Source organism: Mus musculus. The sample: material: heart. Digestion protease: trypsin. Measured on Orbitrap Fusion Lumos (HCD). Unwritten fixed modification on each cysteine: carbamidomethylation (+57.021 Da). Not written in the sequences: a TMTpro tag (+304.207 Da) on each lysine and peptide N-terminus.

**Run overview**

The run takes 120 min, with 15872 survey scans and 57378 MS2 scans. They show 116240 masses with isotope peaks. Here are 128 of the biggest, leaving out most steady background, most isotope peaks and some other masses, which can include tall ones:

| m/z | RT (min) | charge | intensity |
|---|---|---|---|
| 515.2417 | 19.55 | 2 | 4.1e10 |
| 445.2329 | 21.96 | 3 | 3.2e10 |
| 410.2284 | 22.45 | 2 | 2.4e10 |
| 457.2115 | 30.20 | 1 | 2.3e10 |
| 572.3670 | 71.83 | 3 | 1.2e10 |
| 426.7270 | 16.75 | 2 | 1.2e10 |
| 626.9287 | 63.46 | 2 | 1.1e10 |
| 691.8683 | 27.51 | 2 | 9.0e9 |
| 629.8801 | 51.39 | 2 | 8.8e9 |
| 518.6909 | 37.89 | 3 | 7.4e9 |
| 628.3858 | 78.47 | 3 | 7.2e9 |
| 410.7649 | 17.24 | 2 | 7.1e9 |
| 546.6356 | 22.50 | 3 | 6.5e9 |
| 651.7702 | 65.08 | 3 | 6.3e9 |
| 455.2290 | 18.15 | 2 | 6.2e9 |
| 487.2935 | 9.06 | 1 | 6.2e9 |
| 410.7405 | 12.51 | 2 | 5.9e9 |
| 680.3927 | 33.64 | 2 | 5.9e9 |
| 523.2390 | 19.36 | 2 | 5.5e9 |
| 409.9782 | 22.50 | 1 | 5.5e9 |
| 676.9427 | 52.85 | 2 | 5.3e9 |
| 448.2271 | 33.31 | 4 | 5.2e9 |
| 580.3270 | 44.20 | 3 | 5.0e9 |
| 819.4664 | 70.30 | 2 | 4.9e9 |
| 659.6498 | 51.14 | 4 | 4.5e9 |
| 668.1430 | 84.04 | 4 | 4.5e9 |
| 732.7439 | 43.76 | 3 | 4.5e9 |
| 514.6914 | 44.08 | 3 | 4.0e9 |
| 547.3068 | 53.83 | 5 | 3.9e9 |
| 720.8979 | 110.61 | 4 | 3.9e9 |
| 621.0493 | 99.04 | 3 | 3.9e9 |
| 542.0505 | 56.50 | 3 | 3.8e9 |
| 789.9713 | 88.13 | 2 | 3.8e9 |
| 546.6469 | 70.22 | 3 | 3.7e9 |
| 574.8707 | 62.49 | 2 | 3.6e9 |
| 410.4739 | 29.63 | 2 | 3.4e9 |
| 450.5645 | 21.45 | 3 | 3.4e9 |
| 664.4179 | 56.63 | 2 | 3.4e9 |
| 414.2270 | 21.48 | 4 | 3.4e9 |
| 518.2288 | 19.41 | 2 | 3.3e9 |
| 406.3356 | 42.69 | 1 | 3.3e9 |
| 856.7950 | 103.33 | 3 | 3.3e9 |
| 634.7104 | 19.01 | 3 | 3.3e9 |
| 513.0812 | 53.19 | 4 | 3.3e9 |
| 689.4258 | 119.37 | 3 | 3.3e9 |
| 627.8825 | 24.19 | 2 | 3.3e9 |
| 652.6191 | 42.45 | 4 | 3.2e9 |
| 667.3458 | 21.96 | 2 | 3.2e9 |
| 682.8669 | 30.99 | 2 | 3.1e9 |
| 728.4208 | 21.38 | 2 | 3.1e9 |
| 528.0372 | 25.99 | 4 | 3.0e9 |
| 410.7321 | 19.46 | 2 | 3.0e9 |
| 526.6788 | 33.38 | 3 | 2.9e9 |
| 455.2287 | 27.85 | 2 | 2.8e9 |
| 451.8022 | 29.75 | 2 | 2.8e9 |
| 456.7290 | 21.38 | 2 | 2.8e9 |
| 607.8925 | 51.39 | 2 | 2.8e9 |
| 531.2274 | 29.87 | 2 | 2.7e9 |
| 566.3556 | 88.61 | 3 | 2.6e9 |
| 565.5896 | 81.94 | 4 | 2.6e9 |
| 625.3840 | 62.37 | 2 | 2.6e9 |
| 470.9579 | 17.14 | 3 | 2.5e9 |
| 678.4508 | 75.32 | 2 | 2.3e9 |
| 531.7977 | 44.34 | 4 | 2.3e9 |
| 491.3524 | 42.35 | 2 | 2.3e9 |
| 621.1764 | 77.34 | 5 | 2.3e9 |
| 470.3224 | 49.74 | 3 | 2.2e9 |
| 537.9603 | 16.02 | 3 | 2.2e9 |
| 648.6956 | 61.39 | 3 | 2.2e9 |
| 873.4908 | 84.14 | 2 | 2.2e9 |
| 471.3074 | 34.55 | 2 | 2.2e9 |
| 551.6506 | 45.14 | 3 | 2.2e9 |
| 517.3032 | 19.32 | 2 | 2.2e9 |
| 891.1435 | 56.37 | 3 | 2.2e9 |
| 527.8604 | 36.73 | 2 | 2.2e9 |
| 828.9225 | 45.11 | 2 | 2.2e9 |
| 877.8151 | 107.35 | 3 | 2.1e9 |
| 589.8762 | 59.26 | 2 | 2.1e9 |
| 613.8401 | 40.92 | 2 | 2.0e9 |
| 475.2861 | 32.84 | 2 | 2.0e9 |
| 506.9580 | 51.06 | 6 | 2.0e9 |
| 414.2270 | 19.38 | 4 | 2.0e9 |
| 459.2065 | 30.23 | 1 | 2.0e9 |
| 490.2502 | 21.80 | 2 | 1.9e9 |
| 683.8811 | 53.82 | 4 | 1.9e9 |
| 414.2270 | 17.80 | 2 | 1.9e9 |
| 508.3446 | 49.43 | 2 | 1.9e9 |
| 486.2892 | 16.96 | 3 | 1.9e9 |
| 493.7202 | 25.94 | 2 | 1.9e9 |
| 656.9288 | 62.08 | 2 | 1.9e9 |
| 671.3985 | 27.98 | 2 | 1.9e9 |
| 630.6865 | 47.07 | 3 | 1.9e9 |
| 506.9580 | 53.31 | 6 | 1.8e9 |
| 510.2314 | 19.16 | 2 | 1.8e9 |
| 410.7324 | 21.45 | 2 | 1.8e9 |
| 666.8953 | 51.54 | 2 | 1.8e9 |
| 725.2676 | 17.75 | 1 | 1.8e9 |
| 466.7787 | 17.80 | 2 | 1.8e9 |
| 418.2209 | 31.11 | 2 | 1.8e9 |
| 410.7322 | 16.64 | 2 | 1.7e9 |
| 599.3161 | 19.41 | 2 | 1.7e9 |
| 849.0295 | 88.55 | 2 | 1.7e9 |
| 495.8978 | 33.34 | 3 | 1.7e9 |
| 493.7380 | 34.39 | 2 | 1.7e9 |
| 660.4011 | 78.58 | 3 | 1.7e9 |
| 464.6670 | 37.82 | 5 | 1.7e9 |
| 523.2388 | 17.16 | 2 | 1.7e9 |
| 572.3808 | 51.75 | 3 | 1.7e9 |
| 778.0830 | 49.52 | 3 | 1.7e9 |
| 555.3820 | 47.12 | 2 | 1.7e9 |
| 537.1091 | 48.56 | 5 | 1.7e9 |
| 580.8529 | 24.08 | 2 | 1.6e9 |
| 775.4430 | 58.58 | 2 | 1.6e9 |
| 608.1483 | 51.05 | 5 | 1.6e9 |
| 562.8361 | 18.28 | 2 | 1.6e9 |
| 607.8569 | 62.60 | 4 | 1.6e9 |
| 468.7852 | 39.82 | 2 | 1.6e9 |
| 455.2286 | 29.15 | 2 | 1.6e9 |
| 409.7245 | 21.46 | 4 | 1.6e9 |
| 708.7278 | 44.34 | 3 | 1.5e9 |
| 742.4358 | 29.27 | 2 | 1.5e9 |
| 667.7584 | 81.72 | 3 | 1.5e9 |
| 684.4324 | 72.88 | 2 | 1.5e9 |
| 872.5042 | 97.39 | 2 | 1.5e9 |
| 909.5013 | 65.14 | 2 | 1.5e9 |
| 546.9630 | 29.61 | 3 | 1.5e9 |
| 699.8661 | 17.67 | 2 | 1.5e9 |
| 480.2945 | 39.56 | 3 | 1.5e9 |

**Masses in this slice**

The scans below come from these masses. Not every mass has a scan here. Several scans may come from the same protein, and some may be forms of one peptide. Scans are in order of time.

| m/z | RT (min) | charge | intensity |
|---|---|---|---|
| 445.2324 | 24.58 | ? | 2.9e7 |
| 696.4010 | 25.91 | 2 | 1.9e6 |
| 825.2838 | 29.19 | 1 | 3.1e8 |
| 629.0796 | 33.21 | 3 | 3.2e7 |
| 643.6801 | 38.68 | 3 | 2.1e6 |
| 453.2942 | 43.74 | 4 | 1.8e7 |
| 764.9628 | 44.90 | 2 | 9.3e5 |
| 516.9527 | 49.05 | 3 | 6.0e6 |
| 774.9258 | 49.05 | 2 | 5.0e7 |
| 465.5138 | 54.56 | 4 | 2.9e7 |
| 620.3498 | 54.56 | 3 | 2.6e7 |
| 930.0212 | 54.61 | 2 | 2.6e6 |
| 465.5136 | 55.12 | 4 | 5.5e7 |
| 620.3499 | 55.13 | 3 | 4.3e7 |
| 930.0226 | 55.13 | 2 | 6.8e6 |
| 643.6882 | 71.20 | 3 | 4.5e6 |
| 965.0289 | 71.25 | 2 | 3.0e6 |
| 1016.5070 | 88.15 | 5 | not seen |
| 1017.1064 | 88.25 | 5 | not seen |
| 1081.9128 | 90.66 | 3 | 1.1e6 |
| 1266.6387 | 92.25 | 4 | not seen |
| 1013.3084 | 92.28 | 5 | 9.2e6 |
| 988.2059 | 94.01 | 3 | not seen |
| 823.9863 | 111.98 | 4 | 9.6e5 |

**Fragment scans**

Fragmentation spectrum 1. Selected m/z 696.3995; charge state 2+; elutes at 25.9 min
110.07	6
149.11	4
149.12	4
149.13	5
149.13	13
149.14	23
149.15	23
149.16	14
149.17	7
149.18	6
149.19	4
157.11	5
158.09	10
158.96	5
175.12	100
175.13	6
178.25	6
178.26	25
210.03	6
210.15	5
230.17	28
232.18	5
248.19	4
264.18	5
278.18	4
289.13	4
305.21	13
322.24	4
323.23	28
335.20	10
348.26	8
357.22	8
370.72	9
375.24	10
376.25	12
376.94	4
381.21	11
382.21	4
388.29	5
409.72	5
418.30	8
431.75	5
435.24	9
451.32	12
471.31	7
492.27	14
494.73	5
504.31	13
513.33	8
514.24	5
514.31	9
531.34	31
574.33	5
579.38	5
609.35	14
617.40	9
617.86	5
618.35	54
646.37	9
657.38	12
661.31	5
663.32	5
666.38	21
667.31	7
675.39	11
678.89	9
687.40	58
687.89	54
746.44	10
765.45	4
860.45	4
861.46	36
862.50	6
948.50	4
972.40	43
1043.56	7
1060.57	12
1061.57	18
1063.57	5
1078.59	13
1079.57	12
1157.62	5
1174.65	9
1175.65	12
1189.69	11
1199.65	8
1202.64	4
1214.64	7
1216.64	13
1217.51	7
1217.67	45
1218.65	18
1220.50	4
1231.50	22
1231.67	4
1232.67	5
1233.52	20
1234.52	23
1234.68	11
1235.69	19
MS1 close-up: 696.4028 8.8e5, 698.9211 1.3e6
Putative peptide: AQIEDSLRR, very high
Assigned peaks: 157.11 = y1-H2O+, 158.09 = y1-NH3+, 175.12 = y1+, 305.21 = whole tag, 348.26 = a1+, 357.22 = internal-SLR, 376.25 = b1+, 504.31 = b2+, 513.33 = y4-H2O+, 514.31 = y4-NH3+, 531.34 = y4+, 609.35 = b8++, 617.40 = b3+, 646.37 = y5+, 687.40 = parent-H2O++, 687.89 = parent-NH3++, 746.44 = b4+, 861.46 = b5+, 948.50 = b6+

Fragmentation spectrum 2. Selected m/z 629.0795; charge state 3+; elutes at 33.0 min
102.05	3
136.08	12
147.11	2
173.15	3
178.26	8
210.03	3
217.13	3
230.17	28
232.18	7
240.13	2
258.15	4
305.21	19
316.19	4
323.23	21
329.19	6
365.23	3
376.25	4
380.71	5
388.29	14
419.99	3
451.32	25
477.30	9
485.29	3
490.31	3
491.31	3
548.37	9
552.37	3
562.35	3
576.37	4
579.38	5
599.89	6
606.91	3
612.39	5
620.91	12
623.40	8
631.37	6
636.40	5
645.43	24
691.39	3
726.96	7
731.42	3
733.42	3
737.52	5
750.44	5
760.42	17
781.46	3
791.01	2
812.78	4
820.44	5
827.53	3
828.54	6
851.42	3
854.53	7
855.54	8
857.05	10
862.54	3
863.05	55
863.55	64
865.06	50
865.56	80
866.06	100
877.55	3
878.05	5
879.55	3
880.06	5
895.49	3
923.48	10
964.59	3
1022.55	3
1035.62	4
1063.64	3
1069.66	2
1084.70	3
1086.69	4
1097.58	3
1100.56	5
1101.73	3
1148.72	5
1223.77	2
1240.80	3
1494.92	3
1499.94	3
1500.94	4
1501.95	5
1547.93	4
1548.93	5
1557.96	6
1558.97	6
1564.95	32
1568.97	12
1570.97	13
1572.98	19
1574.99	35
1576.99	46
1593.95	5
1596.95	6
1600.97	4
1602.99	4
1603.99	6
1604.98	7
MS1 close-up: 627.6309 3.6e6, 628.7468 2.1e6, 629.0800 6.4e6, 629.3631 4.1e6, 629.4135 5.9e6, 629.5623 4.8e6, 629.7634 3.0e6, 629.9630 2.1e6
Putative peptide: KLAYRPPK, high
Assigned peaks: 136.08 = imm(Y), 305.21 = whole tag, 451.32 = y1+, 548.37 = y2+, 612.39 = b5-NH3++, 620.91 = b5++, 623.40 = parent-NH3+++, 645.43 = y3+, 737.52 = b1+, 964.59 = y5+, 1035.62 = y6+, 1084.70 = b4+, 1148.72 = y7+, 1223.77 = b5-NH3+, 1240.80 = b5+

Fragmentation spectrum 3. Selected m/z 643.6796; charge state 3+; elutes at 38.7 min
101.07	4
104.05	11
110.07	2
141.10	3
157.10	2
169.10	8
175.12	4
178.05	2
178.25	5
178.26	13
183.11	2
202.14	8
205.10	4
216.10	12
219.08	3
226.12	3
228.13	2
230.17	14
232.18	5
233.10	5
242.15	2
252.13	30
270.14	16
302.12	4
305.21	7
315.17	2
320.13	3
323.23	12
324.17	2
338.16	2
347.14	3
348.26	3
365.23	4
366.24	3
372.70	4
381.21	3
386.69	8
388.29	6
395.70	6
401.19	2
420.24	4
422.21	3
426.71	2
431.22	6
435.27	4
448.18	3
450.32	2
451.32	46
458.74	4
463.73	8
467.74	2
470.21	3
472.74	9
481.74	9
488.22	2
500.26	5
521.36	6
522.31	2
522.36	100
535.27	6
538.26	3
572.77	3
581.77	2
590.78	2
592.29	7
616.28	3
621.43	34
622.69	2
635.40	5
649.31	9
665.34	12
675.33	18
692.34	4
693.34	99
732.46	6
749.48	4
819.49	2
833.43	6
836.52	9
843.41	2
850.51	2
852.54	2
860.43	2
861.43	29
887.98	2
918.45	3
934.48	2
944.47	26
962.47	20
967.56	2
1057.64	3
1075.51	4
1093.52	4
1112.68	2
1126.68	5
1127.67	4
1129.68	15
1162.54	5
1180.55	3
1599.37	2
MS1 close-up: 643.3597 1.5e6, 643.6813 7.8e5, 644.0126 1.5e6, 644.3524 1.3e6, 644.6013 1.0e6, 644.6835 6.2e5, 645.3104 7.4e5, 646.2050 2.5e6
Putative peptide: DDGTPATMSQVAK, very high
Assigned peaks: 101.07 = imm(Q), 104.05 = imm(M), 141.10 = internal-PA-CO, 169.10 = internal-PA, 205.10 = internal-TM-CO, 216.10 = internal-SQ, 219.08 = internal-MS, 228.13 = internal-QV, 233.10 = internal-TM, 252.13 = internal-TPA-H2O, 270.14 = internal-TPA, 302.12 = internal-TMS-H2O, 305.21 = whole tag, 315.17 = internal-SQV, 320.13 = internal-TMS, 347.14 = internal-MSQ, 401.19 = internal-PATM, 420.24 = b1+, 448.18 = internal-TMSQ, 451.32 = y1+, 488.22 = internal-PATMS, 522.36 = y2+, 535.27 = b2+, 592.29 = b3+, 616.28 = internal-PATMSQ, 621.43 = y3+, 665.34 = a4+, 675.33 = b4-H2O+, 693.34 = b4+, 732.46 = y4-NH3+, 749.48 = y4+, 819.49 = y5-NH3+, 833.43 = a6+, 836.52 = y5+, 843.41 = b6-H2O+, 861.43 = b6+, 934.48 = a7+, 944.47 = b7-H2O+, 962.47 = b7+, 967.56 = y6+, 1075.51 = b8-H2O+, 1093.52 = b8+, 1162.54 = b9-H2O+, 1180.55 = b9+

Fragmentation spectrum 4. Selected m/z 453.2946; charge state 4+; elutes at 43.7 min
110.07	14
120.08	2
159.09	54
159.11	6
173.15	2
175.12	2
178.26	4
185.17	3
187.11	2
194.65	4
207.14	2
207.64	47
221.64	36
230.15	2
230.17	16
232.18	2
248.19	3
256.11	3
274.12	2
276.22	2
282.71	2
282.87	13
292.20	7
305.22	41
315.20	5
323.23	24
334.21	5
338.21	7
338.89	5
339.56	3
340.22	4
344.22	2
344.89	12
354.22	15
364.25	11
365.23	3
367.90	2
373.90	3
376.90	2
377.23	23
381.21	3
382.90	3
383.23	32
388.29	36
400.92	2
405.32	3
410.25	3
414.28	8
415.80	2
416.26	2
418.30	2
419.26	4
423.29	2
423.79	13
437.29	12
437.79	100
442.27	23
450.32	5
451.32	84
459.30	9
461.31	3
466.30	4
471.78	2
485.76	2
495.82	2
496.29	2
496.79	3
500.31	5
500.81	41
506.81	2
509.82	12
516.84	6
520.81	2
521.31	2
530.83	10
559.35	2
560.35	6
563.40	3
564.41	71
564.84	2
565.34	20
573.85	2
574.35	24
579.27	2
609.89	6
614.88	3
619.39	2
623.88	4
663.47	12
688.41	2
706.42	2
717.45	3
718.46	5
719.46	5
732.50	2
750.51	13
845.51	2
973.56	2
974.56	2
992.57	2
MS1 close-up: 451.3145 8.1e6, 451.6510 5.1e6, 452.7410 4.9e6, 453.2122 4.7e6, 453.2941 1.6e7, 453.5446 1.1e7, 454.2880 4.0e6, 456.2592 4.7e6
Putative peptide: HKWSVLK, very high
Assigned peaks: 110.07 = imm(H), 159.09 = imm(W), 159.11 = internal-SV-CO, 187.11 = internal-SV, 221.64 = b1++, 256.11 = internal-WS-H2O, 274.12 = internal-WS, 282.71 = y2++, 292.20 = b2+++, 305.22 = whole tag, 354.22 = b3+++, 383.23 = b4+++, 414.28 = a1+, 416.26 = b5+++, 437.79 = b2++, 442.27 = b1+, 451.32 = y1+, 530.83 = b3++, 564.41 = y2+, 565.34 = b4-H2O++, 574.35 = b4++, 614.88 = b5-H2O++, 619.39 = internal-KW, 623.88 = b5++, 663.47 = y3+, 688.41 = internal-KWS-H2O, 706.42 = internal-KWS, 732.50 = y4-H2O+, 750.51 = y4+

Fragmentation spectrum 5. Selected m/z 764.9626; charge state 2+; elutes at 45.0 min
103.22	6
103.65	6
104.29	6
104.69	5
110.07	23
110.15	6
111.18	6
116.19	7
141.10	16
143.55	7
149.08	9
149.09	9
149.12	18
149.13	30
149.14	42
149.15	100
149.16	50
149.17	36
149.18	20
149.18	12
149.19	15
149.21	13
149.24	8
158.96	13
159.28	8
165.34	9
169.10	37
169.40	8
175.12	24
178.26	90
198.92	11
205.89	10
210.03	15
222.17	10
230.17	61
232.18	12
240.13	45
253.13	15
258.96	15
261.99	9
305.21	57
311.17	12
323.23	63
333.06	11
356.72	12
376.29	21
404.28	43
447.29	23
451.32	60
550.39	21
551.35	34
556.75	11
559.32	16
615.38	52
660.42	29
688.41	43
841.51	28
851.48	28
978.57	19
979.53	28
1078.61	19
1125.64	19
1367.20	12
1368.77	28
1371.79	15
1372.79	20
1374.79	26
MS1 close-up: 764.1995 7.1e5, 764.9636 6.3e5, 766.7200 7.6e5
Putative peptide: VFHYQVK, very high
Assigned peaks: 110.07 = imm(H), 305.21 = whole tag, 376.29 = a1+, 404.28 = b1+, 451.32 = y1+, 550.39 = y2+, 551.35 = b2+, 660.42 = a3+, 688.41 = b3+, 841.51 = y4+, 851.48 = b4+, 978.57 = y5+, 979.53 = b5+, 1078.61 = b6+, 1125.64 = y6+

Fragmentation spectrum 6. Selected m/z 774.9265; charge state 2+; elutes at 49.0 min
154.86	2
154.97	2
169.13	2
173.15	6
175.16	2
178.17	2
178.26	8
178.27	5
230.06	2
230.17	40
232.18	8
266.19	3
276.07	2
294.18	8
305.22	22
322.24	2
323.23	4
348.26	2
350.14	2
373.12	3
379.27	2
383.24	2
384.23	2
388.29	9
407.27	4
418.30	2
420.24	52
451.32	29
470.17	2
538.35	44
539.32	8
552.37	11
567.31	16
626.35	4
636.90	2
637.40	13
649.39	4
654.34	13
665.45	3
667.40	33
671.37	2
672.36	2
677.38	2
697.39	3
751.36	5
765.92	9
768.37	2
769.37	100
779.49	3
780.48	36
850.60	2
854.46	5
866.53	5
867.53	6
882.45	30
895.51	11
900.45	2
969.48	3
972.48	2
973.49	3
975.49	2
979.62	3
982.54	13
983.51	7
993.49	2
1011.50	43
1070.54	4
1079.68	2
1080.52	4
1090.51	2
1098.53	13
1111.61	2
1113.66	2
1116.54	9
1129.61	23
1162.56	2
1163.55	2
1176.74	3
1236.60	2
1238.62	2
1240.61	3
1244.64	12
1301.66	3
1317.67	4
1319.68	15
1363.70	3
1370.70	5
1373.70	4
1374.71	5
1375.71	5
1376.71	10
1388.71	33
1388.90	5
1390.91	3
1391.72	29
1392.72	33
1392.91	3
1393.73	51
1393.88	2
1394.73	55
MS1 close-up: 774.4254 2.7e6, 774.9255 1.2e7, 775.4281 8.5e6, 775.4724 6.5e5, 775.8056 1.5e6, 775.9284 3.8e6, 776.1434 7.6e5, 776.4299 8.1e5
Putative peptide: DFSDIESK, very high
Assigned peaks: 305.22 = whole tag, 350.14 = internal-FSD, 420.24 = b1+, 451.32 = y1+, 538.35 = y2+, 539.32 = a2+, 567.31 = b2+, 626.35 = a3+, 649.39 = y3-H2O+, 654.34 = b3+, 667.40 = y3+, 751.36 = b4-H2O+, 765.92 = parent-H2O++, 769.37 = b4+, 780.48 = y4+, 854.46 = a5+, 882.45 = b5+, 895.51 = y5+, 982.54 = y6+, 983.51 = a6+, 993.49 = b6-H2O+, 1011.50 = b6+, 1070.54 = a7+, 1080.52 = b7-H2O+, 1098.53 = b7+, 1111.61 = y7-H2O+, 1129.61 = y7+

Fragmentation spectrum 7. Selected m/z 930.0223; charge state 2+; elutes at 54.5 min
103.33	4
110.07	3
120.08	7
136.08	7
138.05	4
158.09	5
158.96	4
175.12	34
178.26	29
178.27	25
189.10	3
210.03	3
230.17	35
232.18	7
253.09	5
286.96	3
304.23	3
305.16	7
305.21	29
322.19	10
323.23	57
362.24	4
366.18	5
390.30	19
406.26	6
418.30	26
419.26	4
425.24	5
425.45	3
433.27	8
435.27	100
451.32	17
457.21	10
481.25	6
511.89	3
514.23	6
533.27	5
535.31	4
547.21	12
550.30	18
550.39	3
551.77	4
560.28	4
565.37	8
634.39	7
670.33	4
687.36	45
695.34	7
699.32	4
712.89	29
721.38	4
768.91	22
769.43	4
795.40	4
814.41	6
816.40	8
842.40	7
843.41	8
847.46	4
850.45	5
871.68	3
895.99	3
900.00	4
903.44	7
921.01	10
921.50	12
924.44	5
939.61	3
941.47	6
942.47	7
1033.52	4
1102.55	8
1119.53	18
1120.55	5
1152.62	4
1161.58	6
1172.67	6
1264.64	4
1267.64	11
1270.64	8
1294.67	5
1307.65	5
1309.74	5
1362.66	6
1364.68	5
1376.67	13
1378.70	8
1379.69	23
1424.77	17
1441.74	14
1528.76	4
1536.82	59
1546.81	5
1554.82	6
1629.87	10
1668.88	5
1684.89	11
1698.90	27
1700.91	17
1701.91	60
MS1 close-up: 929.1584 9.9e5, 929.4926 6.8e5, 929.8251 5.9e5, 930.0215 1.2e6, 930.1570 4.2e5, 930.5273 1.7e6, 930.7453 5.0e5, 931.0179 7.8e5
Putative peptide: ITASDRLFTDIFR, high
Assigned peaks: 120.08 = imm(F), 158.09 = y1-NH3+, 175.12 = y1+, 305.16 = y2-NH3+, 305.21 = whole tag, 322.19 = y2+, 390.30 = a1+, 418.30 = b1+, 435.27 = y3+, 533.27 = y4-NH3+, 550.30 = y4+, 712.89 = b10++, 721.38 = y12++, 769.43 = b11++, 921.01 = parent-H2O++, 921.50 = parent-NH3++, 1309.74 = b9+, 1424.77 = b10+, 1441.74 = y12+

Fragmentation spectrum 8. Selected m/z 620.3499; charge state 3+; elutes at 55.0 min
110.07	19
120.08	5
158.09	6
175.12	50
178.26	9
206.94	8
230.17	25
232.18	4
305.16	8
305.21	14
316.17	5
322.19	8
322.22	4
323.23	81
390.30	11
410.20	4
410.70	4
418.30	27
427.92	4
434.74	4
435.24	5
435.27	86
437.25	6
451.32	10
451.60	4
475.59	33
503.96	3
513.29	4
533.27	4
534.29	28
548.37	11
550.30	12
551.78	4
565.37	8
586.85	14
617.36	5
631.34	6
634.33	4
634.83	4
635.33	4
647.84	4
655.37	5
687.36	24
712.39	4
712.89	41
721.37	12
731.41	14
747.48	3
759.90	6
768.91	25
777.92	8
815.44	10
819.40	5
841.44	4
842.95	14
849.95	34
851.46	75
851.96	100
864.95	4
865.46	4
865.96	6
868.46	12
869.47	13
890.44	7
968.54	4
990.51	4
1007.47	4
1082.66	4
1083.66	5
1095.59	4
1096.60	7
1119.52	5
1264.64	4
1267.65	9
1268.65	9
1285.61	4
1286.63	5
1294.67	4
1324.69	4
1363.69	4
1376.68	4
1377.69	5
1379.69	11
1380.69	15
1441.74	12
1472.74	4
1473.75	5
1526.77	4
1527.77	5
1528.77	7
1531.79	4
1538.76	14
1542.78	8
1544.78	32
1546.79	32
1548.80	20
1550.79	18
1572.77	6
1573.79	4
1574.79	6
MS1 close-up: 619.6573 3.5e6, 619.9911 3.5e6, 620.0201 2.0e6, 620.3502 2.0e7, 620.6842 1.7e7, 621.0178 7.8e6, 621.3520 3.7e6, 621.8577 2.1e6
Same neutral mass as scan 7, in a different charge state. Recurring here: that scan's b1+, b10++, y1+, y2+, y3+, y4+, y12+ and y12++.
Putative peptide: ITASDRLFTDIFR, very high
Assigned peaks: 120.08 = imm(F), 158.09 = y1-NH3+, 175.12 = y1+, 305.16 = y2-NH3+, 305.21 = whole tag, 322.19 = y2+, 390.30 = a1+, 418.30 = b1+, 435.27 = y3+, 533.27 = y4-NH3+, 550.30 = y4+, 634.33 = y5-NH3+, 635.33 = y10++, 655.37 = b9++, 712.89 = b10++, 721.37 = y12++, 1441.74 = y12+

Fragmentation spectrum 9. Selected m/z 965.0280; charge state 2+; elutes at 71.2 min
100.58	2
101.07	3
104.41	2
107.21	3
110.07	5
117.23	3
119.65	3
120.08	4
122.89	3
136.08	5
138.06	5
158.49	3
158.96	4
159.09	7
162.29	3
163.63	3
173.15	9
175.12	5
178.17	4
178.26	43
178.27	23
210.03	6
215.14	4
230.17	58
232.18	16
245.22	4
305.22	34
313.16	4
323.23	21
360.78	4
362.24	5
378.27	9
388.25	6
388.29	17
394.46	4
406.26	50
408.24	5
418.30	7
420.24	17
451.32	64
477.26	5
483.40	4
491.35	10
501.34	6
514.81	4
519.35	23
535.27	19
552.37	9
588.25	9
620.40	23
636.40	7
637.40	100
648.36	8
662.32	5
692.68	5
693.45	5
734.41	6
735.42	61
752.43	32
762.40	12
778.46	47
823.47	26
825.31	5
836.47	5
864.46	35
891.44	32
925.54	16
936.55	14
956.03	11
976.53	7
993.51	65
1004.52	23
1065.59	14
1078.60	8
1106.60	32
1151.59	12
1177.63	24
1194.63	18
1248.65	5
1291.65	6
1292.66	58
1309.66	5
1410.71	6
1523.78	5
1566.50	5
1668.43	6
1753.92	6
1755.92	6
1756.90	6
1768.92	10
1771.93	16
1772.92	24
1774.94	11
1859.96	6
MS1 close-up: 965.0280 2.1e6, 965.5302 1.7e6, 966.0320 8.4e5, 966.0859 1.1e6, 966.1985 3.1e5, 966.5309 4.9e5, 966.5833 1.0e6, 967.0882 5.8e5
Putative peptide: TLTDEELADWK, very high
Assigned peaks: 159.09 = imm(W), 215.14 = internal-LT, 305.22 = whole tag, 378.27 = a1+, 406.26 = b1+, 451.32 = y1+, 491.35 = a2+, 501.34 = b2-H2O+, 519.35 = b2+, 620.40 = b3+, 637.40 = y2+, 734.41 = y3-H2O+, 735.42 = b4+, 752.43 = y3+, 762.40 = y10++, 823.47 = y4+, 836.47 = a5+, 864.46 = b5+, 936.55 = y5+, 956.03 = parent-H2O++, 993.51 = b6+, 1065.59 = y6+, 1078.60 = a7+, 1106.60 = b7+, 1177.63 = b8+, 1194.63 = y7+, 1291.65 = y8-H2O+, 1292.66 = b9+, 1309.66 = y8+, 1410.71 = y9+

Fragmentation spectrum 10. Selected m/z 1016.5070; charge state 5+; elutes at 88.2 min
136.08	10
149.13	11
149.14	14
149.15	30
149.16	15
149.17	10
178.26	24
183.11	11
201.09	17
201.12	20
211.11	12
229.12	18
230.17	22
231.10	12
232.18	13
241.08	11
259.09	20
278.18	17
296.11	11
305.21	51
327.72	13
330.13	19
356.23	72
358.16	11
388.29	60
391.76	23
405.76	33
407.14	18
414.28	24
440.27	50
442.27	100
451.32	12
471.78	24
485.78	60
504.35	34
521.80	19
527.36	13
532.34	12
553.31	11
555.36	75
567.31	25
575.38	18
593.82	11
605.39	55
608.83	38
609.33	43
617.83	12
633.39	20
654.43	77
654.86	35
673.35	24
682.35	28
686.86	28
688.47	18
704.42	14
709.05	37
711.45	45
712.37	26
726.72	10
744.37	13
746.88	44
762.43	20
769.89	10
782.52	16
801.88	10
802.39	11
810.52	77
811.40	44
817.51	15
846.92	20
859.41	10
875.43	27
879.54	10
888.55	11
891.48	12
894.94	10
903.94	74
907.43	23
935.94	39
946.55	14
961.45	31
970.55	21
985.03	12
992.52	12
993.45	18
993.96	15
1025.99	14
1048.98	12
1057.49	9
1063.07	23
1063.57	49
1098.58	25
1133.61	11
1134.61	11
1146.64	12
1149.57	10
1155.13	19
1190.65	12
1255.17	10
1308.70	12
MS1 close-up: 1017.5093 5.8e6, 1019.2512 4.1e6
Putative peptide: HLVGVCYTEEEAKALAEEVEVQDGPNDDGEMFM[Oxidation]RPGK, low; else HLVGVCYTEEEAKALAEEVEVQDGPNDDGEM[Oxidation]FMRPGK, low
The fragments leave the site open.
Assigned peaks for the first candidate: 136.08 = imm(Y), 201.09 = internal-EA, 201.12 = internal-EV-CO, 211.11 = internal-EV-H2O, 229.12 = internal-EV, 231.10 = internal-TE, 241.08 = internal-EE-H2O, 259.09 = internal-EE, 278.18 = b2++, 305.21 = whole tag, 327.72 = b3++, 330.13 = internal-EEA, 356.23 = b4++, 358.16 = internal-EEV, 405.76 = b5++, 414.28 = a1+, 442.27 = b1+, 451.32 = y1+, 485.78 = b6++, 504.35 = internal-AK, 527.36 = a2+, 555.36 = b2+, 567.31 = b7++, 575.38 = internal-AKA, 593.82 = y7++, 605.39 = y3+, 608.83 = b8-H2O++, 609.33 = b8-H2O++ isotope, 617.83 = b8++, 633.39 = internal-EAK, 654.43 = b3+, 654.86 = y9-CH4SO++, 673.35 = b9-H2O++, 682.35 = b9++, 686.86 = y9++, 688.47 = internal-AKAL, 709.05 = b13+++, 711.45 = b4+, 712.37 = y10-CH4SO++, 744.37 = y10++, 746.88 = b10++, 762.43 = internal-EEAK, 769.89 = y11-CH4SO++, 782.52 = a5+, 801.88 = y11++, 802.39 = b11-H2O++, 810.52 = b5+, 811.40 = b11++, 846.92 = b12++, 875.43 = y13-CH4SO++, 903.94 = y14-CH4SO++, 907.43 = y13++, 935.94 = y14++, 970.55 = b6+, 1048.98 = y16-NH3++, 1057.49 = y16++, 1063.07 = b13++, 1063.57 = b13++ isotope, 1098.58 = b14++, 1133.61 = b7+, 1134.61 = b7+ isotope, 1155.13 = b15++, 1190.65 = b16++, 1255.17 = b17++, 1308.70 = y9-CH4SO+

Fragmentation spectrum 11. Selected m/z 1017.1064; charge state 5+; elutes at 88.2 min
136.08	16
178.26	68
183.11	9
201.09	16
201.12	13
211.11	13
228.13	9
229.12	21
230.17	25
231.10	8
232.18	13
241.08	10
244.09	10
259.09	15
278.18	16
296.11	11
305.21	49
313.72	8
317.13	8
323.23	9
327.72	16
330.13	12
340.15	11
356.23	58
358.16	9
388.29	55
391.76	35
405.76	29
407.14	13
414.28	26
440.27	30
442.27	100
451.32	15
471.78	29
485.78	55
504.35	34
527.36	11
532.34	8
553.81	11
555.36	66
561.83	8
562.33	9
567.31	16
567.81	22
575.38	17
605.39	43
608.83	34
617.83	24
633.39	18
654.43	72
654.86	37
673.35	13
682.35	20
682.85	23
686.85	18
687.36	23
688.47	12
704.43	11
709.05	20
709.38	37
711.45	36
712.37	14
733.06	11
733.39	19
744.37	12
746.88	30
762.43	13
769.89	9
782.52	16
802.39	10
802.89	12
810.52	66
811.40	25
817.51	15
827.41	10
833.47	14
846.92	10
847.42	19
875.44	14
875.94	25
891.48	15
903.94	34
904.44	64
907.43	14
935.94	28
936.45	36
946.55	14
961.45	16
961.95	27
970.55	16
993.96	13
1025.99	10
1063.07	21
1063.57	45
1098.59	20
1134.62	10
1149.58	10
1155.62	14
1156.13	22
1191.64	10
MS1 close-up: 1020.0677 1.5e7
Putative peptide: HLVGVCYTEEEAKALAEEVEVQDGPNDDGEM[Oxidation]FMRPGK with an M+3 precursor, very low; else HLVGVCYTEEEAKALAEEVEVQDGPNDDGEMFM[Oxidation]RPGK with an M+3 precursor, very low; else HLVGVCYTEEEAKALAEEVEVQ[Deamidated]DGPNDDGEM[Oxidation]FMRPGK with an M+2 precursor, very low; else HLVGVCYTEEEAKALAEEVEVQDGPN[Deamidated]DDGEM[Oxidation]FMRPGK with an M+2 precursor, very low
Assigned peaks for the first candidate: 136.08 = imm(Y), 201.09 = internal-EA, 201.12 = internal-EV-CO, 211.11 = internal-EV-H2O, 228.13 = internal-VQ, 229.12 = internal-EV, 231.10 = internal-TE, 241.08 = internal-EE-H2O, 244.09 = internal-QD, 259.09 = internal-EE, 278.18 = b2++, 305.21 = whole tag, 317.13 = internal-GVC, 327.72 = b3++, 330.13 = internal-EEA, 340.15 = internal-EEV-H2O, 356.23 = b4++, 358.16 = internal-EEV, 405.76 = b5++, 414.28 = a1+, 442.27 = b1+, 451.32 = y1+, 485.78 = b6++, 504.35 = internal-AK, 527.36 = a2+, 555.36 = b2+, 567.31 = b7++, 567.81 = b7++ isotope, 575.38 = internal-AKA, 605.39 = y3+, 608.83 = b8-H2O++, 617.83 = b8++, 633.39 = internal-EAK, 654.43 = b3+, 654.86 = y9-CH4SO++, 673.35 = b9-H2O++, 682.35 = b9++, 682.85 = b9++ isotope, 686.85 = y9++, 687.36 = y9++ isotope, 688.47 = internal-AKAL, 704.43 = internal-EAKA, 709.05 = b13+++, 709.38 = b13+++ isotope, 711.45 = b4+, 712.37 = y10-CH4SO++, 744.37 = y10++, 746.88 = b10++, 762.43 = internal-EEAK, 782.52 = a5+, 802.39 = b11-H2O++, 802.89 = b11-H2O++ isotope, 810.52 = b5+, 811.40 = b11++, 846.92 = b12++, 847.42 = b12++ isotope, 875.44 = y13-CH4SO++, 875.94 = y13-CH4SO++ isotope, 903.94 = y14-CH4SO++, 904.44 = y14-CH4SO++ isotope, 907.43 = y13++, 935.94 = y14++, 936.45 = y14++ isotope, 970.55 = b6+, 1063.07 = b13++, 1063.57 = b13++ isotope, 1098.59 = b14++

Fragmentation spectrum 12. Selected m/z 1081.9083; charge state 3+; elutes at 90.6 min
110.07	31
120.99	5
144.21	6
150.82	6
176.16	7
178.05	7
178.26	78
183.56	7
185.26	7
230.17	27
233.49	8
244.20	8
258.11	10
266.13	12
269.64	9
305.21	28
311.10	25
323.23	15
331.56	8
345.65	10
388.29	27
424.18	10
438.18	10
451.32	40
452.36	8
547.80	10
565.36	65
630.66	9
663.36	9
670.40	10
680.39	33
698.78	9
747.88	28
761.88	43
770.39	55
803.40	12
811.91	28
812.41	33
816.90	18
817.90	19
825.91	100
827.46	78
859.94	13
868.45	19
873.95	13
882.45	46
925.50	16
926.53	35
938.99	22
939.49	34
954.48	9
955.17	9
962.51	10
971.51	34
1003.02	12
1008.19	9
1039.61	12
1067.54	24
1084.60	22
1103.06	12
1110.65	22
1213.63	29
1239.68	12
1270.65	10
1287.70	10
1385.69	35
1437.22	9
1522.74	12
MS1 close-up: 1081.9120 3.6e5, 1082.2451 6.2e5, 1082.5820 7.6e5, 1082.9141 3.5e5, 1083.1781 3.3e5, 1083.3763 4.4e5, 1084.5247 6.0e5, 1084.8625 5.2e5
Putative peptide: unidentified

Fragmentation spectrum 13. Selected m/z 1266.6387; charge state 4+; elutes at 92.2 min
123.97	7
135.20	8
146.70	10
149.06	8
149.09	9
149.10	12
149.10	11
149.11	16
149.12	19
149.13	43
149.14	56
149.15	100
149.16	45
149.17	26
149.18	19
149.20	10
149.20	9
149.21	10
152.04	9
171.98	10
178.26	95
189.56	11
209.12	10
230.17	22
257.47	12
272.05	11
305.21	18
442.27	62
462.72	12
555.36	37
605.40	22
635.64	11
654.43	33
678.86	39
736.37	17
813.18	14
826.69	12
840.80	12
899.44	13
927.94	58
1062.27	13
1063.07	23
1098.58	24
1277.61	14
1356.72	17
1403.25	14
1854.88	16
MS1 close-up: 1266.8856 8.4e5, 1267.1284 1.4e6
Putative peptide: HLVGVCYTEEEAKALAEEVEVQDGPNDDGEMFMRPGK with an M+1 precursor, high
Assigned peaks: 305.21 = whole tag, 442.27 = b1+, 555.36 = b2+, 605.40 = y3+, 654.43 = b3+, 678.86 = y9++, 736.37 = y10++, 899.44 = y13++, 927.94 = y14++, 1063.07 = b13++, 1098.58 = b14++, 1277.61 = y20++, 1356.72 = y9+, 1854.88 = y14+

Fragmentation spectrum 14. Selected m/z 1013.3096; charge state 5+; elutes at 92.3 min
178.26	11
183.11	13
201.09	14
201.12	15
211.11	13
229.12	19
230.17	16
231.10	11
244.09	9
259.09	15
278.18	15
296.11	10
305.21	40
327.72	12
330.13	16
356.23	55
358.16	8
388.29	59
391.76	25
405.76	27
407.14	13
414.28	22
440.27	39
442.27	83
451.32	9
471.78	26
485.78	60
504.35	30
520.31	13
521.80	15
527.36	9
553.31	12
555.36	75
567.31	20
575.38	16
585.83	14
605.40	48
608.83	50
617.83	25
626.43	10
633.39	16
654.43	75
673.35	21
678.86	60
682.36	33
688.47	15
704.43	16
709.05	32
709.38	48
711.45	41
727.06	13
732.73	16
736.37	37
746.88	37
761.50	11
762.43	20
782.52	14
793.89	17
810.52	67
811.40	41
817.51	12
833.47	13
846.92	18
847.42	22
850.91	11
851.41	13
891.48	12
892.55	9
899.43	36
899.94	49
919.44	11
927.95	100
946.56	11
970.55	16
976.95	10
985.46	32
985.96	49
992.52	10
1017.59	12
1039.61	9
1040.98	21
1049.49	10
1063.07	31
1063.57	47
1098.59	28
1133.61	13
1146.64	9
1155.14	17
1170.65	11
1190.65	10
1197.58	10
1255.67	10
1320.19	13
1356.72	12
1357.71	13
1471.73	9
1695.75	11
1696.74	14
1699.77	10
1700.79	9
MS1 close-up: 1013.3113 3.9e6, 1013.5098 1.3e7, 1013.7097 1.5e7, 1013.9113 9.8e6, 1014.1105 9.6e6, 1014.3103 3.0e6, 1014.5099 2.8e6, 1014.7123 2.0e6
Putative peptide: HLVGVCYTEEEAKALAEEVEVQDGPNDDGEMFMRPGK, very high
Assigned peaks: 201.09 = internal-EA, 201.12 = internal-EV-CO, 211.11 = internal-EV-H2O, 229.12 = internal-EV, 231.10 = internal-TE, 244.09 = internal-QD, 259.09 = internal-EE, 278.18 = b2++, 305.21 = whole tag, 327.72 = b3++, 330.13 = internal-EEA, 356.23 = b4++, 358.16 = internal-EEV, 405.76 = b5++, 414.28 = a1+, 442.27 = b1+, 451.32 = y1+, 485.78 = b6++, 504.35 = internal-AK, 520.31 = y6++, 527.36 = a2+, 555.36 = b2+, 567.31 = b7++, 575.38 = internal-AKA, 585.83 = y7++, 605.40 = y3+, 608.83 = b8-H2O++, 617.83 = b8++, 626.43 = a3+, 633.39 = internal-EAK, 654.43 = b3+, 673.35 = b9-H2O++, 678.86 = y9++, 682.36 = b9++, 688.47 = internal-AKAL, 704.43 = internal-EAKA, 709.05 = b13+++, 709.38 = b13+++ isotope, 711.45 = b4+, 732.73 = b14+++, 736.37 = y10++, 746.88 = b10++, 761.50 = y4+, 762.43 = internal-EEAK, 782.52 = a5+, 793.89 = y11++, 810.52 = b5+, 811.40 = b11++, 846.92 = b12++, 847.42 = b12++ isotope, 850.91 = y12++, 851.41 = y12++ isotope, 899.43 = y13++, 899.94 = y13++ isotope, 919.44 = y14-NH3++, 927.95 = y14++, 970.55 = b6+, 976.95 = y15-NH3++, 985.46 = y15++, 985.96 = y15++ isotope, 1039.61 = y6+, 1040.98 = y16-NH3++, 1049.49 = y16++, 1063.07 = b13++, 1063.57 = b13++ isotope, 1098.59 = b14++, 1133.61 = b7+, 1155.14 = b15++, 1170.65 = y7+, 1190.65 = b16++, 1356.72 = y9+, 1357.71 = y9+ isotope, 1471.73 = y10+

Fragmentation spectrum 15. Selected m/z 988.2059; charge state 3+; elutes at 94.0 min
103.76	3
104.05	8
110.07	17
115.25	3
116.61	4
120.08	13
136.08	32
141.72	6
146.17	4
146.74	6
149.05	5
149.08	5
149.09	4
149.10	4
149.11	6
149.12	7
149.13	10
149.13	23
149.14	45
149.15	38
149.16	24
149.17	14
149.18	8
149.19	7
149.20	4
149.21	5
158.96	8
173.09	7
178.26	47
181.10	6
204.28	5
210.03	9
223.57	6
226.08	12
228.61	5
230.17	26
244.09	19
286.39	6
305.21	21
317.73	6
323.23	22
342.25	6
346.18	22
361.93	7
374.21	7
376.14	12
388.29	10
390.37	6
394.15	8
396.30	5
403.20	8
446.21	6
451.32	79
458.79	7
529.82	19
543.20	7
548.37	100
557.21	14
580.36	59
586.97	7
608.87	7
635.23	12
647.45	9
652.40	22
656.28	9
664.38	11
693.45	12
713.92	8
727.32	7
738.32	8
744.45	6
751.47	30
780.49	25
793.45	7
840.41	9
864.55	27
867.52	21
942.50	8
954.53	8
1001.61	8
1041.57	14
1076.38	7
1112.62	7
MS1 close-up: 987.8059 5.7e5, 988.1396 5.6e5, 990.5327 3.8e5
Putative peptide: TFVVIHGWTVTGM[Oxidation]YESWVPK with an M+1 precursor, low; else TFVVIHGWTVTGMYESW[Oxidation]VPK with an M+1 precursor, very low; else TFVVIHGW[Oxidation]TVTGMYESWVPK with an M+1 precursor, very low
The fragments leave the site open.
Assigned peaks for the first candidate: 104.05 = imm(M), 110.07 = imm(H), 120.08 = imm(F), 136.08 = imm(Y), 305.21 = whole tag, 451.32 = y1+, 529.82 = b7++, 548.37 = y2+, 647.45 = y3+, 652.40 = b3+, 664.38 = b9-H2O++, 713.92 = b10-H2O++, 751.47 = b4+, 864.55 = b5+, 1001.61 = b6+

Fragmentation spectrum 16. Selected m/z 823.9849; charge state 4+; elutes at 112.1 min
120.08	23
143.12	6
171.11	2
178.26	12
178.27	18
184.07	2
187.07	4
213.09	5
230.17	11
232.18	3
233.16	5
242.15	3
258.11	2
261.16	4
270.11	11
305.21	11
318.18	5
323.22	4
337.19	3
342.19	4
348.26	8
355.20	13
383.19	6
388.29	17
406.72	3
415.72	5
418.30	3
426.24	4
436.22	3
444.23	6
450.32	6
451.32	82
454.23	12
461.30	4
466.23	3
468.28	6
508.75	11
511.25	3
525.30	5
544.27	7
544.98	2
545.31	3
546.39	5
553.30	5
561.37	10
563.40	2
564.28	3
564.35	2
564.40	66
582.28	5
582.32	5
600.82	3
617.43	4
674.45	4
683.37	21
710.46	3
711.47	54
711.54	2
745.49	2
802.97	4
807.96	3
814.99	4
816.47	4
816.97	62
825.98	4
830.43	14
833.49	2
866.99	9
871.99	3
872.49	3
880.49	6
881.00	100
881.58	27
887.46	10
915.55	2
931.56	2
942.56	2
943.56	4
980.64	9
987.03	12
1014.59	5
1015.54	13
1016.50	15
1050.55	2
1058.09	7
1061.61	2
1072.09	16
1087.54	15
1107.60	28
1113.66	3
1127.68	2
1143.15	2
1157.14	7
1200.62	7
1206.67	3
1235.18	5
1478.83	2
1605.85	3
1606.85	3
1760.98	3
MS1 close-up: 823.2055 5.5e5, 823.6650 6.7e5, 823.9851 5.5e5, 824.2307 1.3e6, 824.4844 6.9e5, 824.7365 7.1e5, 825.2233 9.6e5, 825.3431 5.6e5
Putative peptide: YNTFGEALKQPDGIAVVGIFLK, very high
Assigned peaks: 120.08 = imm(F), 143.12 = internal-GI-CO, 171.11 = internal-GI, 187.07 = internal-GE, 213.09 = internal-PD, 233.16 = internal-IF-CO, 242.15 = internal-GIA, 258.11 = internal-GEA, 261.16 = internal-IF, 270.11 = internal-PDG, 305.21 = whole tag, 318.18 = internal-GIF, 383.19 = internal-PDGI, 451.32 = y1+, 454.23 = internal-PDGIA, 468.28 = b1+, 546.39 = y2-H2O+, 553.30 = internal-PDGIAV, 561.37 = internal-KQ, 564.40 = y2+, 582.32 = b2+, 617.43 = internal-ALK, 674.45 = internal-LKQ, 683.37 = b3+, 711.47 = y3+, 745.49 = internal-ALKQ, 807.96 = b9-H2O++, 816.97 = b9++, 830.43 = b4+, 871.99 = b10-H2O++, 872.49 = b10-NH3++, 881.00 = b10++, 881.58 = y5+, 887.46 = b5+, 942.56 = y21+++, 980.64 = y6+, 987.03 = b12++, 1015.54 = b13++, 1016.50 = b6+, 1072.09 = b14++, 1087.54 = b7+, 1107.60 = b15++, 1157.14 = b16++, 1200.62 = b8+, 1206.67 = b17++, 1235.18 = b18++, 1760.98 = b10+

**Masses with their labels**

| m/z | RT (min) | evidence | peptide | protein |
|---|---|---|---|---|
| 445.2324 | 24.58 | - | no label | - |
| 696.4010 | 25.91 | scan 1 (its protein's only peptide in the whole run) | AQIEDSLRR | Ccdc124 (rests on one peptide) |
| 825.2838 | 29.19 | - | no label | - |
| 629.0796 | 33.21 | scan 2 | KLAYRPPK | Cyc1 |
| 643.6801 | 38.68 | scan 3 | DDGTPATMSQVAK | Cyc1 |
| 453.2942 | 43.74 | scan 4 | HKWSVLK | Cyc1 |
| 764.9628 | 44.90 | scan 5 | VFHYQVK | Lpl |
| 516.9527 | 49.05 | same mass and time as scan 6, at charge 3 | DFSDIESK | Lpl |
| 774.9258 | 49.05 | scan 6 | DFSDIESK | Lpl |
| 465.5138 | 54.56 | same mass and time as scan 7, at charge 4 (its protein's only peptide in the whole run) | ITASDRLFTDIFR | Wdfy4 (rests on one peptide) |
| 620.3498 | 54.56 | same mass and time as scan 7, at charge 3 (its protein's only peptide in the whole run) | ITASDRLFTDIFR | Wdfy4 (rests on one peptide) |
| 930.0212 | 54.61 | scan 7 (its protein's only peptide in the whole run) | ITASDRLFTDIFR | Wdfy4 (rests on one peptide) |
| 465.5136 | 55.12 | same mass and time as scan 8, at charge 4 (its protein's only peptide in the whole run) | ITASDRLFTDIFR | Wdfy4 (rests on one peptide) |
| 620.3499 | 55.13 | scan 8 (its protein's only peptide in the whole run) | ITASDRLFTDIFR | Wdfy4 (rests on one peptide) |
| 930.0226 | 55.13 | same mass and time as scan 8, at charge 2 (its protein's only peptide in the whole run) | ITASDRLFTDIFR | Wdfy4 (rests on one peptide) |
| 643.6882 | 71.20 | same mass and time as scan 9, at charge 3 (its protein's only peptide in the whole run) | TLTDEELADWK | Stat3 (rests on one peptide) |
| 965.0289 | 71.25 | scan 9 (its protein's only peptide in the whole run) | TLTDEELADWK | Stat3 (rests on one peptide) |
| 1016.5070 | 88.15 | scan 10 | HLVGVCYTEEEAKALAEEVEVQDGPNDDGEMFM[Oxidation]RPGK (site uncertain) | Cyc1 |
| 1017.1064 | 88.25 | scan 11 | HLVGVCYTEEEAKALAEEVEVQDGPNDDGEM[Oxidation]FMRPGK with an M+3 precursor (modification uncertain) | Cyc1 |
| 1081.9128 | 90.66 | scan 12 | no label | - |
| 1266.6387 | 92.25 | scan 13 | HLVGVCYTEEEAKALAEEVEVQDGPNDDGEMFMRPGK with an M+1 precursor | Cyc1 |
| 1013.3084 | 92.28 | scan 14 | HLVGVCYTEEEAKALAEEVEVQDGPNDDGEMFMRPGK | Cyc1 |
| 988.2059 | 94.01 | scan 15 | TFVVIHGWTVTGM[Oxidation]YESWVPK with an M+1 precursor (site uncertain) | Lpl |
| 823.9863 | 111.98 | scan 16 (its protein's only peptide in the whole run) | YNTFGEALKQPDGIAVVGIFLK | Ca3 (rests on one peptide) |

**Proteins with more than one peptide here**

- Scans 2, 3, 4, 10, 11, 13 and 14: 4 peptides of Cytochrome c1, heme protein, mitochondrial (Cyc1, Q9D0M3). These scans cover residues 134-170, 256-268, 309-315 and 318-325 of its 325 residues.
- Scans 5, 6 and 15: 3 peptides of Lipoprotein lipase (Lpl, P11152). These scans cover residues 33-40, 75-94 and 340-346 of its 474 residues.